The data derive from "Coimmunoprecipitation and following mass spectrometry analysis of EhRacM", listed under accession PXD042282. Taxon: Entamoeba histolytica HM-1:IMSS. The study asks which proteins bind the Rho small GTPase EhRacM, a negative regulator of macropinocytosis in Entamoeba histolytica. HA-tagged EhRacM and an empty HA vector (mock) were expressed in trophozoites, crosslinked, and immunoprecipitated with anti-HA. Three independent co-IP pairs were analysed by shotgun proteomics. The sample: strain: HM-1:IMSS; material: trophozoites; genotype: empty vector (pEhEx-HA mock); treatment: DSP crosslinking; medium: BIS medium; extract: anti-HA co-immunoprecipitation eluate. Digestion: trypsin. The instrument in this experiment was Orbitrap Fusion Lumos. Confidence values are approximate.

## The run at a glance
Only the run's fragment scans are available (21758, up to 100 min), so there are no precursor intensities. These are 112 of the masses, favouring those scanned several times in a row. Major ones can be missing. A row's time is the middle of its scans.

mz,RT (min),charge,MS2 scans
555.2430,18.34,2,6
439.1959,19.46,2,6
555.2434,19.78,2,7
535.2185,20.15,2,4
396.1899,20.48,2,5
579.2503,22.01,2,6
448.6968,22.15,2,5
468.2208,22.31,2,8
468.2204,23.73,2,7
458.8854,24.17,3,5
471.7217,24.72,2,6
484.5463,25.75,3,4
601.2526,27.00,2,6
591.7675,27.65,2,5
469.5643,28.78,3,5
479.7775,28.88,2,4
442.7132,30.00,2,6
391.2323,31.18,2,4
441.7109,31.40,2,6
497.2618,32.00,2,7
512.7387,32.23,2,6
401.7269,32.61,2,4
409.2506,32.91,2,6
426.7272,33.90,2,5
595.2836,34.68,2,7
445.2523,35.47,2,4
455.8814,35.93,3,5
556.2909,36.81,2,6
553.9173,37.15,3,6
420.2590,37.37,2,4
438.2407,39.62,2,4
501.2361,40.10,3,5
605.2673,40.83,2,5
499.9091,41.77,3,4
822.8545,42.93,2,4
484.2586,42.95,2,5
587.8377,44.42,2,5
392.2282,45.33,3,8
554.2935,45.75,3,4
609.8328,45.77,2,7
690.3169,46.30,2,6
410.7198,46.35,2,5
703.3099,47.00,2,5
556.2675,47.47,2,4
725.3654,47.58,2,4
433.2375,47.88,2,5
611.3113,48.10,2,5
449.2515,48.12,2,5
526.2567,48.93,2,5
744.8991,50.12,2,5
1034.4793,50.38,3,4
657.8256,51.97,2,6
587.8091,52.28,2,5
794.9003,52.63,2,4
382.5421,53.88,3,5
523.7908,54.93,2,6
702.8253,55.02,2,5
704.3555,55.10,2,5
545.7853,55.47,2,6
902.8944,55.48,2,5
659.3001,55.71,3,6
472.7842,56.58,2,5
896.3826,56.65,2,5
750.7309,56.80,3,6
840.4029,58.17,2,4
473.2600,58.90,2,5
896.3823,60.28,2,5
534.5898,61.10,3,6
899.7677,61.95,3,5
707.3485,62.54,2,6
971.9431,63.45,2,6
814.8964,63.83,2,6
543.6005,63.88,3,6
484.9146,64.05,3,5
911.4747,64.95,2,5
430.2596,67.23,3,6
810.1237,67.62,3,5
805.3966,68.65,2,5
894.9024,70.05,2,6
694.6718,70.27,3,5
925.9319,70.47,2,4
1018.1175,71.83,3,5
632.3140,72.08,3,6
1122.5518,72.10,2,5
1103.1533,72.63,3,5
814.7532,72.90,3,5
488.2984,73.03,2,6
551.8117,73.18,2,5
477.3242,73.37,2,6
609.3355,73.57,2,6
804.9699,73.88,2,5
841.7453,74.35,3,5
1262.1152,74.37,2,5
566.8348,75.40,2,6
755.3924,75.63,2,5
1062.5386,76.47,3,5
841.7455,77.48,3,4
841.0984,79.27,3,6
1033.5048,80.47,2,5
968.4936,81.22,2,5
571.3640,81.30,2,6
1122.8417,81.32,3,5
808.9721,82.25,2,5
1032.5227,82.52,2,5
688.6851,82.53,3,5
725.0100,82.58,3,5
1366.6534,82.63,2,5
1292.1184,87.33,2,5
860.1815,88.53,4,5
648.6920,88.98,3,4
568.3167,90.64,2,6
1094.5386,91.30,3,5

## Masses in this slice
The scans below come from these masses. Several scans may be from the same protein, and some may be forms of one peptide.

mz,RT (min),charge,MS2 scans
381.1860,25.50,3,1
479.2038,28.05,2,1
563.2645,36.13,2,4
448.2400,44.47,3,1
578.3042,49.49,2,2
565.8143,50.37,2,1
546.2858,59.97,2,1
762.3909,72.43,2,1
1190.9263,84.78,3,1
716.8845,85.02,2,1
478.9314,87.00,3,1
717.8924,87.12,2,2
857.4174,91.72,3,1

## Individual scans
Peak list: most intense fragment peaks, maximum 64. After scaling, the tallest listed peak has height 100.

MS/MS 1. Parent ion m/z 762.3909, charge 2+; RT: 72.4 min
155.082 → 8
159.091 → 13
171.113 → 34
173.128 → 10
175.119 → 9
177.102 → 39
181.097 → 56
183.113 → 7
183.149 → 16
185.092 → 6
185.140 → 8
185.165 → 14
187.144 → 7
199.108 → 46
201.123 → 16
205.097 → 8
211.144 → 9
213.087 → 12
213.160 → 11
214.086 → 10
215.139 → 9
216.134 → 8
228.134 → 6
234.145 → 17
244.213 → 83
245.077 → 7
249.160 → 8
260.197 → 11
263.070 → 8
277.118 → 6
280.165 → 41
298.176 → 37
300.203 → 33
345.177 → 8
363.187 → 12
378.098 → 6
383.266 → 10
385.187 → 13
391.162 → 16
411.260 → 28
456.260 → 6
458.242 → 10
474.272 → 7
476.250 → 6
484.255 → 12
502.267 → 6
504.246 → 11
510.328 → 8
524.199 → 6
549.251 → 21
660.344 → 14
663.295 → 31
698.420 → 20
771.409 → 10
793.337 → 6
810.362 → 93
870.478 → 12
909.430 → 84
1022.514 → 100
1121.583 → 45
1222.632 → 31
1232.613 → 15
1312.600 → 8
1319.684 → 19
Match: GFPTVLVFNGEESK, 99%
What each peak is:
171.113	int(PT-CO)
173.128	int(TV-CO)
177.102	a2
181.097	int(PT-H2O)
183.113	int(TV-H2O)
185.165	int(VL-CO)
199.108	int(PT)
201.123	int(TV)
205.097	b2
213.160	int(VL)
216.134	y2-H2O
234.145	y2
280.165	int(PTV-H2O)
298.176	int(PTV)
345.177	y3-H2O
363.187	y3
385.187	b4-H2O
411.260	int(PTVL)
474.272	a5
484.255	b5-H2O
502.267	b5
510.328	int(PTVLV)
549.251	y5
660.344	y12++
663.295	y6
793.337	y7-NH3
810.362	y7
909.430	y8
1022.514	y9
1121.583	y10
1222.632	y11
1319.684	y12

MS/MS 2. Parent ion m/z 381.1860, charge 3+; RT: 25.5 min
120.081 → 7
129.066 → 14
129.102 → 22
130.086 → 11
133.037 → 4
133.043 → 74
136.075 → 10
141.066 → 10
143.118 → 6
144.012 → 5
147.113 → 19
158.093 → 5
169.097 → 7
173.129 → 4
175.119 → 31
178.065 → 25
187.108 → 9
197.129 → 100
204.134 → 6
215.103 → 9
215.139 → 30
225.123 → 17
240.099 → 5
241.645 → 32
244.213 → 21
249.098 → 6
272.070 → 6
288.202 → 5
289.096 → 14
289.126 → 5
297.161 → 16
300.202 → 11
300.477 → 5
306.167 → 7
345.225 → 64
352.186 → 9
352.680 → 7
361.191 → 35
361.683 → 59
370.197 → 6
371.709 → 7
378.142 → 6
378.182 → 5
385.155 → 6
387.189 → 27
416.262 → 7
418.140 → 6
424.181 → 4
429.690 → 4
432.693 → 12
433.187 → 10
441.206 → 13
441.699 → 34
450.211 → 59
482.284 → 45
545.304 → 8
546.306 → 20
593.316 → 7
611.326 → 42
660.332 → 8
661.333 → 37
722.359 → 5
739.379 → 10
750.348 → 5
Match: ELC[+57.0215]QEHGIR, 99%
What each peak is:
133.043	imm. C(cam)
158.093	y1-NH3
175.119	y1
215.139	a2
225.123	b2-H2O
241.645	y4++
288.202	y2
289.096	int(C[+57.0215]Q)
297.161	y5-H2O++
300.477	y7+++
306.167	y5++
345.225	y3
361.191	y6-H2O++
361.683	y6-NH3++
370.197	y6++
385.155	b3-H2O
418.140	int(C[+57.0215]QE)
441.206	y7-H2O++
441.699	y7-NH3++
450.211	y7++
482.284	y4
593.316	y5-H2O
611.326	y5
722.359	y6-NH3
739.379	y6

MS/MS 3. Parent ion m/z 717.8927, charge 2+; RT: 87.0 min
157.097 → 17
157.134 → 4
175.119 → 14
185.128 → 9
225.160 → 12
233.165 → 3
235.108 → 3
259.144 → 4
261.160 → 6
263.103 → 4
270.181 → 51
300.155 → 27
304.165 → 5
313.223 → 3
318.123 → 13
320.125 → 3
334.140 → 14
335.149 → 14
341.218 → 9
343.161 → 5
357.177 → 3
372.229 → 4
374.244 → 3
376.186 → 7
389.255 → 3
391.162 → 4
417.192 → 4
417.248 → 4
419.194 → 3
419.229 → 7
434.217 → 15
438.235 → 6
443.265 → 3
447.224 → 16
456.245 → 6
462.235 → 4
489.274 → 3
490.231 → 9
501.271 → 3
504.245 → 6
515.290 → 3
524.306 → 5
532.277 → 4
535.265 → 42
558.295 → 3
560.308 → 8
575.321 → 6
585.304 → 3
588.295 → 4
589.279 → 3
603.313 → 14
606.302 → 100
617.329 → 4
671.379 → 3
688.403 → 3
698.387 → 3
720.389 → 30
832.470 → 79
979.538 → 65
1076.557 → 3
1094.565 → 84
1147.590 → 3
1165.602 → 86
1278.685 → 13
Match: GVIADFLIATVC[+57.0215]R, 99%
What each peak is:
157.097	b2
157.134	int(IA-CO)
175.119	y1
185.128	int(IA)
233.165	int(FL-CO)
235.108	int(DF-CO)
261.160	int(FL)
263.103	int(DF)
270.181	b3
300.155	int(IAD)
313.223	a4
318.123	y2-NH3
334.140	int(ADF)
335.149	y2
341.218	b4
374.244	int(FLI)
376.186	int(DFL)
417.192	y3-NH3
434.217	y3
438.235	b5-H2O
447.224	int(IADF)
456.245	b5
535.265	y4
575.321	a6
585.304	b6-H2O
588.295	y5-H2O
589.279	y5-NH3
603.313	b6
606.302	y5
698.387	b7-H2O
832.470	y7
979.538	y8
1076.557	y9-H2O
1094.565	y9
1147.590	y10-H2O
1165.602	y10
1278.685	y11

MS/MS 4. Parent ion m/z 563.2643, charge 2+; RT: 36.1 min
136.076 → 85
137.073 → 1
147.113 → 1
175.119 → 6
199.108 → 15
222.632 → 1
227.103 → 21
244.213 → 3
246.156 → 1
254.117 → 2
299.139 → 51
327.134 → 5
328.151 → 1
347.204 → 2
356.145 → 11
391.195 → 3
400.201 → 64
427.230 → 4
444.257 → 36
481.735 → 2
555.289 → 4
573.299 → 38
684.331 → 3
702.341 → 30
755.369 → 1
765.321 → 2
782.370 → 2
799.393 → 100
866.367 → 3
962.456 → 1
Match: YYPEEPTAR, 99%
What each peak is:
136.076	imm. Y
175.119	y1
199.108	int(PT)
222.632	y4++
227.103	int(PE)
246.156	y2
299.139	a2
327.134	b2
328.151	int(EPT)
347.204	y3
356.145	int(PEE)
391.195	y7-H2O++
400.201	y7++
427.230	y4-NH3
444.257	y4
481.735	y8++
555.289	y5-H2O
573.299	y5
684.331	y6-H2O
702.341	y6
782.370	y7-NH3
799.393	y7
962.456	y8

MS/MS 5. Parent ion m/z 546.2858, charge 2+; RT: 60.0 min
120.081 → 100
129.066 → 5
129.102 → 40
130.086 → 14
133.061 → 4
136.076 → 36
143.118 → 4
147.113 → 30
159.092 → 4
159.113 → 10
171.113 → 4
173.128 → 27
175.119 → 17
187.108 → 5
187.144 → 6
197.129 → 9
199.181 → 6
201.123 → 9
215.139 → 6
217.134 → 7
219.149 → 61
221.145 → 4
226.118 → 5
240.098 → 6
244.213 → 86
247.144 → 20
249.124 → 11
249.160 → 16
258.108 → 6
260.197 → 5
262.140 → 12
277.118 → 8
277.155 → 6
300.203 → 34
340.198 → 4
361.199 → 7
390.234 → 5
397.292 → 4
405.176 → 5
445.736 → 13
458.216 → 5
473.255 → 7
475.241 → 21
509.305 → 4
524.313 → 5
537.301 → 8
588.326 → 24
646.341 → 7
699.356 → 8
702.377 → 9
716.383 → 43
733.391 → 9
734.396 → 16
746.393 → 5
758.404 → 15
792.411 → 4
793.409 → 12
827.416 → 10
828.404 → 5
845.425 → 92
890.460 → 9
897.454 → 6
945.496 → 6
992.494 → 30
Match: VFEQINWR, 99%
What each peak is:
120.081	imm. F
159.092	imm. W
175.119	y1
219.149	a2
240.098	int(EQ-H2O)
247.144	b2
249.124	int(FE-CO)
258.108	int(EQ)
277.118	int(FE)
361.199	y2
405.176	int(FEQ)
458.216	y3-NH3
475.241	y3
588.326	y4
699.356	y5-NH3
716.383	y5
827.416	y6-H2O
828.404	y6-NH3
845.425	y6
992.494	y7

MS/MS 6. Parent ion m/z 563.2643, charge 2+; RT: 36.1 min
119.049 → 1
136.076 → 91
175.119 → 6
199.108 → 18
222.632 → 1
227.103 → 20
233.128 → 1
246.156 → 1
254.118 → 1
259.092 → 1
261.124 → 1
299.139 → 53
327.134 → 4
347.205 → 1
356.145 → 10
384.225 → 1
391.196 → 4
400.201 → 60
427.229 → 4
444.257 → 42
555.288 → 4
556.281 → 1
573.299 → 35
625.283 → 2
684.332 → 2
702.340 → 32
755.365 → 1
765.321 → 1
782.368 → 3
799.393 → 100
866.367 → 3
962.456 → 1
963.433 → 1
Same precursor as scan 4 and at about the same time. The peaks in common include scan 4's y3, y4, y4++, y5, y6, y7, y7++ and y8.
Match: YYPEEPTAR, 99%
What each peak is:
136.076	imm. Y
175.119	y1
199.108	int(PT)
222.632	y4++
227.103	int(PE)
233.128	int(YP-CO)
246.156	y2
259.092	int(EE)
261.124	int(YP)
299.139	a2
327.134	b2
347.205	y3
356.145	int(PEE)
391.196	y7-H2O++
400.201	y7++
427.229	y4-NH3
444.257	y4
555.288	y5-H2O
573.299	y5
625.283	int(PEEPTA)
684.332	y6-H2O
702.340	y6
782.368	y7-NH3
799.393	y7
962.456	y8

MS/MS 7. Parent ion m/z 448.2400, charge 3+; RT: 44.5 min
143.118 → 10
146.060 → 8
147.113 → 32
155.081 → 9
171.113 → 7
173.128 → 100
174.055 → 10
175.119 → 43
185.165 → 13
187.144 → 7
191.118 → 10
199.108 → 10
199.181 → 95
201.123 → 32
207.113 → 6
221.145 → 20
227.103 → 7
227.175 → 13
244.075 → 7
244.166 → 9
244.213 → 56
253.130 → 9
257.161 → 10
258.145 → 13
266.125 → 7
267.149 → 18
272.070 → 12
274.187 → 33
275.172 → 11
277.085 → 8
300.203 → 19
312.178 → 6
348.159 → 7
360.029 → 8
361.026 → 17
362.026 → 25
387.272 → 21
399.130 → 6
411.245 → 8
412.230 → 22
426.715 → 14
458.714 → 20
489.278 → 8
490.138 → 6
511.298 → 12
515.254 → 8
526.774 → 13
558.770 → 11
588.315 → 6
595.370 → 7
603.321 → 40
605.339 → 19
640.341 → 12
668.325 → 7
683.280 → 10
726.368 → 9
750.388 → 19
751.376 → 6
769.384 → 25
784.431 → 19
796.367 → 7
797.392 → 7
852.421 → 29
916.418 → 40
Match: LISIM[+15.9949]EEVHQK, 99%
What each peak is:
147.113	y1
199.181	a2
227.175	b2
257.161	y2-H2O
258.145	y2-NH3
275.172	y2
348.159	int(SIM[+15.9949])
412.230	y3
426.715	y7-CH4SO++
458.714	y7++
511.298	y4
515.254	y8++
526.774	y9-CH4SO++
558.770	y9++
640.341	y5
751.376	y6-H2O
769.384	y6
852.421	y7-CH4SO
916.418	y7

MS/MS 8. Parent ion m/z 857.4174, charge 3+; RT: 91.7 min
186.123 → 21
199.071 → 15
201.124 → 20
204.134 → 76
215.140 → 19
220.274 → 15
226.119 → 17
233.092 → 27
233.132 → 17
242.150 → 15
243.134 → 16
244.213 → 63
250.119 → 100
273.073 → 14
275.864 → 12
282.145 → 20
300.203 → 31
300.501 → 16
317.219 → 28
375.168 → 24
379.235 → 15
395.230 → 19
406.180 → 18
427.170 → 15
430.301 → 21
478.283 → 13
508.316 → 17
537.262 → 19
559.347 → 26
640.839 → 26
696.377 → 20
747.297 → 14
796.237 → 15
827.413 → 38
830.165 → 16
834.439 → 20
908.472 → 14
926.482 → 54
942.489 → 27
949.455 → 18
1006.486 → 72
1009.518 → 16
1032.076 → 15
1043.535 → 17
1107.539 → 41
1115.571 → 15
Match: NYPPSIIGMMVM[+15.9949]LTGDGM[+15.9949]AEIIGK, 40% / NYPPSIIGMM[+15.9949]VMLTGDGM[+15.9949]AEIIGK, 30% / NYPPSIIGM[+15.9949]MVMLTGDGM[+15.9949]AEIIGK, 20%
What each peak is for the first candidate:
186.123	y2-H2O
204.134	y2
250.119	a2
282.145	int(PPS)
317.219	y3
375.168	b3
395.230	int(PPSI)
430.301	y4
508.316	int(PPSII)
559.347	y5
834.439	y8
942.489	y10-CH4SO
949.455	y9
1006.486	y10
1043.535	y11-CH4SO
1107.539	y11

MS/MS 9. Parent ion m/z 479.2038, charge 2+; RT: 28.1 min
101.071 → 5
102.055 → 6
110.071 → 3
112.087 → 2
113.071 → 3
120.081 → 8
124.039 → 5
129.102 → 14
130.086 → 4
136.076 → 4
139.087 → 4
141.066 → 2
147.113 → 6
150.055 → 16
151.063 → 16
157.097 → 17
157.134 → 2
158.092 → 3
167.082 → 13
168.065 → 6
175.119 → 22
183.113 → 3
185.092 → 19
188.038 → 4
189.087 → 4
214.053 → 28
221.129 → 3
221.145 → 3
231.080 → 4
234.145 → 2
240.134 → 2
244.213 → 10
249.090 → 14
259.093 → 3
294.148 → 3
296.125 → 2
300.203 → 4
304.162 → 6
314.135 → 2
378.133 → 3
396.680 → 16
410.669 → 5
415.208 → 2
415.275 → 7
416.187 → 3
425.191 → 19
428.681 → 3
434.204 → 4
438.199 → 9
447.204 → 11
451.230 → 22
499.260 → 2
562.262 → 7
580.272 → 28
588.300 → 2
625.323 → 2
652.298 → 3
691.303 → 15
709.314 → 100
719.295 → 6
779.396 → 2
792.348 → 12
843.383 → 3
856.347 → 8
Match: TM[+15.9949]EEFER, 99%
What each peak is:
102.055	imm. E
112.087	imm. R-NH3
120.081	imm. F
158.092	y1-NH3
175.119	y1
185.092	b2-CH4SO
231.080	b2-H2O
249.090	b2
259.093	int(EE)
304.162	y2
314.135	b3-CH4SO
378.133	b3
396.680	y6-CH4SO++
428.681	y6++
434.204	y3-NH3
447.204	prec-CH4SO++
451.230	y3
562.262	y4-H2O
580.272	y4
691.303	y5-H2O
709.314	y5
792.348	y6-CH4SO
856.347	y6

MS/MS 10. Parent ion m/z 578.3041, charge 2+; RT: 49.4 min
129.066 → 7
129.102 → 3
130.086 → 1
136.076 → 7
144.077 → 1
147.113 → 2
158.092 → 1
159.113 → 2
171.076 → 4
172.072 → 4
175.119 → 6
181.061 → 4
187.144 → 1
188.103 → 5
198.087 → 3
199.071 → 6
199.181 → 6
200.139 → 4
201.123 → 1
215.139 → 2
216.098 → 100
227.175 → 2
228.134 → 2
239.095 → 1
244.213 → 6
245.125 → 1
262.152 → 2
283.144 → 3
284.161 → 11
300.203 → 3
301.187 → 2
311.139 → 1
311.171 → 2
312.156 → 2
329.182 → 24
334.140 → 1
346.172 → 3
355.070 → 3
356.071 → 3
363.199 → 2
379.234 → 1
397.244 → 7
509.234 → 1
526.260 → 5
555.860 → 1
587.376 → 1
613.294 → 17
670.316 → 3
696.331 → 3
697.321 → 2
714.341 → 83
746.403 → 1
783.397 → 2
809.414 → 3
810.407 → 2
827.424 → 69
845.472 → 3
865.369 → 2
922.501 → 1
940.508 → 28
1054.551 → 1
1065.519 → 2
Match: TNIITSYTSR, 99%
What each peak is:
136.076	imm. Y
158.092	y1-NH3
175.119	y1
187.144	int(IT-CO)
188.103	a2
198.087	b2-H2O
199.071	b2-NH3
199.181	int(II-CO)
200.139	int(NI-CO)
215.139	int(IT)
216.098	b2
227.175	int(II)
228.134	int(NI)
245.125	y2-NH3
262.152	y2
301.187	a3
311.171	b3-H2O
312.156	b3-NH3
329.182	b3
346.172	y3-NH3
363.199	y3
509.234	y4-NH3
526.260	y4
613.294	y5
696.331	y6-H2O
697.321	y6-NH3
714.341	y6
809.414	y7-H2O
827.424	y7
922.501	y8-H2O
940.508	y8
1054.551	y9

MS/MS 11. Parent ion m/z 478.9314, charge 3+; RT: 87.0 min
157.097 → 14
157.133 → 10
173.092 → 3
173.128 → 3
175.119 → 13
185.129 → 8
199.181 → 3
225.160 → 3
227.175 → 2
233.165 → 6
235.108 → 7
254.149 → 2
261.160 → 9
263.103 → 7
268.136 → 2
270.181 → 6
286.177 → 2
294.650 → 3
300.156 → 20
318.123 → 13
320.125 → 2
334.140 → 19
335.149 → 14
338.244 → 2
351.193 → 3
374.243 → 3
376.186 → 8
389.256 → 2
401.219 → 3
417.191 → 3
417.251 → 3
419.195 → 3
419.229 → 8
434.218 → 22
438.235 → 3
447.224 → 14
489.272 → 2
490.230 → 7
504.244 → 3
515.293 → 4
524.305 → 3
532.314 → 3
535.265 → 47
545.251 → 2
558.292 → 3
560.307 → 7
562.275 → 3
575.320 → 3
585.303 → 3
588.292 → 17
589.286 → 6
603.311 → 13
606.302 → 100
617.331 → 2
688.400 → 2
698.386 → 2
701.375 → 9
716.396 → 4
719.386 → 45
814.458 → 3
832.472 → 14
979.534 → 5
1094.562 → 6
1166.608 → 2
Same neutral mass as scan 3, at another charge and at about the same time. Shared peaks include that scan's y1, y2, y3, y4, y5, y7, y8 and y9.
Match: GVIADFLIATVC[+57.0215]R, 99%
What each peak is:
157.097	b2
157.133	int(IA-CO)
173.092	int(AT)
175.119	y1
185.129	int(IA)
199.181	int(LI-CO)
227.175	int(LI)
233.165	int(FL-CO)
235.108	int(DF-CO)
261.160	int(FL)
263.103	int(DF)
268.136	y4++
270.181	b3
286.177	int(IAT)
294.650	y5-H2O++
300.156	int(IAD)
318.123	y2-NH3
334.140	int(ADF)
335.149	y2
351.193	y6-H2O++
374.243	int(FLI)
376.186	int(DFL)
417.191	y3-NH3
434.218	y3
438.235	b5-H2O
447.224	int(IADF)
489.272	int(DFLI)
535.265	y4
575.320	a6
585.303	b6-H2O
588.292	y5-H2O
603.311	b6
606.302	y5
688.400	a7
698.386	b7-H2O
701.375	y6-H2O
716.396	b7
719.386	y6
814.458	y7-H2O
832.472	y7
979.534	y8
1094.562	y9

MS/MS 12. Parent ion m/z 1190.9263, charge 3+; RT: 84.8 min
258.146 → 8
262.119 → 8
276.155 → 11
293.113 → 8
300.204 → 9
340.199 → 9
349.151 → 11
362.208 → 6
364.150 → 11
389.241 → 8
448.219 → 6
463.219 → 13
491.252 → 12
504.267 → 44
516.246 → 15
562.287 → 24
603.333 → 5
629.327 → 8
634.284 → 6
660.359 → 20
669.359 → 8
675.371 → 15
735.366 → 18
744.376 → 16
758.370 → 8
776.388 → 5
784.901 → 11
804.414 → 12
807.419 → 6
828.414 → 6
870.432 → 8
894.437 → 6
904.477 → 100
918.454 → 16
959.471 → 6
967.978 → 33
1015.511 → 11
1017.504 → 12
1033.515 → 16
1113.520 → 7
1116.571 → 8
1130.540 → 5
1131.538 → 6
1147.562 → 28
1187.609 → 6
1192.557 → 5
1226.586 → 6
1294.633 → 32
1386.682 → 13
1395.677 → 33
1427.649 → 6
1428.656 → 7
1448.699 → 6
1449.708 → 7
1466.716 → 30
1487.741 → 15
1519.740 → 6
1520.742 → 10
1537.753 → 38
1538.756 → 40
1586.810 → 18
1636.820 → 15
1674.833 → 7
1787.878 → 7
Match: VVYEAIENPNKETVSNFVAATFNEPFGVDIEK, 99%
What each peak is:
258.146	y2-H2O
262.119	int(NF)
276.155	y2
293.113	int(YE)
340.199	int(PNK)
349.151	int(SNF)
362.208	b3
364.150	int(YEA)
389.241	y3
448.219	int(VSNF)
463.219	int(VYEA)
491.252	b4
504.267	y4
516.246	int(PFGVD)
562.287	b5
603.333	y5
629.327	b11++
660.359	y6
669.359	int(PNKETV)
675.371	b6
735.366	b13-H2O++
744.376	b13++
784.901	b14-H2O++
804.414	b7
807.419	y7
828.414	b15-H2O++
894.437	b16++
904.477	y8
918.454	b8
959.471	b17-NH3++
967.978	b17++
1015.511	b9
1017.504	b18++
1033.515	y9
1130.540	y10-NH3
1131.538	y10-NH3 isotope
1147.562	y10
1294.633	y11
1386.682	b12
1395.677	y12
1448.699	y26++
1466.716	y13
1487.741	b13
1519.740	y14-H2O
1520.742	y14-H2O isotope
1537.753	y14
1538.756	y14 isotope
1586.810	b14
1636.820	y15
1787.878	b16

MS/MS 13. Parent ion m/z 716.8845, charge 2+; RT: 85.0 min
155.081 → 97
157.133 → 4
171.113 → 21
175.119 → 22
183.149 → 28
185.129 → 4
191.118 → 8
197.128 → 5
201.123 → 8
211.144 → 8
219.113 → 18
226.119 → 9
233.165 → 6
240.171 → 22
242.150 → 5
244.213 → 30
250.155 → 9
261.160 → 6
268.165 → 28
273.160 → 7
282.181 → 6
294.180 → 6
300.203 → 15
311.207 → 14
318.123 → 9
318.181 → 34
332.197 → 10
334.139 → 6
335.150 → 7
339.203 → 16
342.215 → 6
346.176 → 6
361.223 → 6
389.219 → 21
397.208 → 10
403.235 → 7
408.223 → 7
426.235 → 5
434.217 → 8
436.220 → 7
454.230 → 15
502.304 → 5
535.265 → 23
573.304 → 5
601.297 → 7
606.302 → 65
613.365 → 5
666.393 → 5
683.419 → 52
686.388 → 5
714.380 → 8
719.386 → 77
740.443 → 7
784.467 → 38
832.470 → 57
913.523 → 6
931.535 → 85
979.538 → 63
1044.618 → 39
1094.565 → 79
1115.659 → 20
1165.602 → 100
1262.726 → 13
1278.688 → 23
Match: GPIADFLIATVC[+57.0215]R, 99%
What each peak is:
155.081	b2
157.133	int(IA-CO)
175.119	y1
183.149	int(PI-CO)
185.129	int(IA)
201.123	int(TV)
211.144	int(PI)
233.165	int(FL-CO)
240.171	a3
250.155	b3-H2O
261.160	int(FL)
268.165	b3
282.181	int(PIA)
311.207	a4
318.123	y2-NH3
334.139	int(ADF)
335.150	y2
339.203	b4
397.208	int(PIAD)
408.223	y7-NH3++
426.235	a5
434.217	y3
436.220	b5-H2O
454.230	b5
535.265	y4
573.304	a6
601.297	b6
606.302	y5
686.388	a7
714.380	b7
719.386	y6
832.470	y7
979.538	y8
1094.565	y9
1165.602	y10
1278.688	y11

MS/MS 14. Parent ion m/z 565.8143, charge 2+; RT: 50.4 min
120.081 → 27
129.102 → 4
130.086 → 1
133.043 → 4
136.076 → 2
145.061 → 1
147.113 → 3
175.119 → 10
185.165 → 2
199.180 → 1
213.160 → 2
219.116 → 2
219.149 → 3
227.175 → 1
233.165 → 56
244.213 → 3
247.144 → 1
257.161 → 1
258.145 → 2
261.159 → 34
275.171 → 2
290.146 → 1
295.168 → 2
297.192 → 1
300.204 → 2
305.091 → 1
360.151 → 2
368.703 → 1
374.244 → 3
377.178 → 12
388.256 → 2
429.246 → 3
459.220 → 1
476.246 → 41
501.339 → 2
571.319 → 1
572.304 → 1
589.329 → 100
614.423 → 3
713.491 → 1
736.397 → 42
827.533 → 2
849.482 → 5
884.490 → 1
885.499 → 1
Match: FVLENVPAKN, 50% / other, 50%
What each peak is:
120.081	imm. F
219.149	a2
247.144	b2
261.159	y2
429.246	y4
884.490	y8

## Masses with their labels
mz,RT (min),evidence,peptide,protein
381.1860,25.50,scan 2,ELC[+57.0215]QEHGIR,"Thioredoxin, putative (C4M5V0)"
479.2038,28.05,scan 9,TM[+15.9949]EEFER,SHSP domain-containing protein (C4M9Z8)
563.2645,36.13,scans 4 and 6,YYPEEPTAR,Uncharacterized protein (C4MBJ8)
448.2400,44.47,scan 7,LISIM[+15.9949]EEVHQK,SHSP domain-containing protein (C4M9Z8)
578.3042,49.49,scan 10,TNIITSYTSR,Uncharacterized protein (C4MBJ8)
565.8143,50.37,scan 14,FVLENVPAKN (only a guess),"Thioredoxin, putative (C4M5V0), if the peptide is right"
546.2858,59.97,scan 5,VFEQINWR,SHSP domain-containing protein (C4M9Z8)
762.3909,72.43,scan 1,GFPTVLVFNGEESK,"Thioredoxin, putative (C4M5V0)"
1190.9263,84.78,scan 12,VVYEAIENPNKETVSNFVAATFNEPFGVDIEK,SHSP domain-containing protein (C4M9Z8)
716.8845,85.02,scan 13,GPIADFLIATVC[+57.0215]R,a variant or close relative of Uncharacterized protein (C4MBJ8)
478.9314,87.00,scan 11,GVIADFLIATVC[+57.0215]R,Uncharacterized protein (C4MBJ8)
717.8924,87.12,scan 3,GVIADFLIATVC[+57.0215]R,Uncharacterized protein (C4MBJ8)
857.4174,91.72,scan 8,NYPPSIIGMMVM[+15.9949]LTGDGM[+15.9949]AEIIGK (site uncertain),Uncharacterized protein (C4MBJ8)

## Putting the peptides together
- Scans 1 and 2: 2 peptides of Thioredoxin, putative (EHI_026340, C4M5V0). These scans cover residues 82-104 of its 127 residues. Scan 14 may belong here too.
- Scans 3, 4, 6, 8, 10, 11 and 13: 5 peptides of Uncharacterized protein (EHI_163240, C4MBJ8) or of its close relatives.
- Scans 5, 7, 9 and 12: 4 peptides of SHSP domain-containing protein (EHI_184220, C4M9Z8). These scans cover residues 30-40, 50-88 and 371-378 of its 512 residues.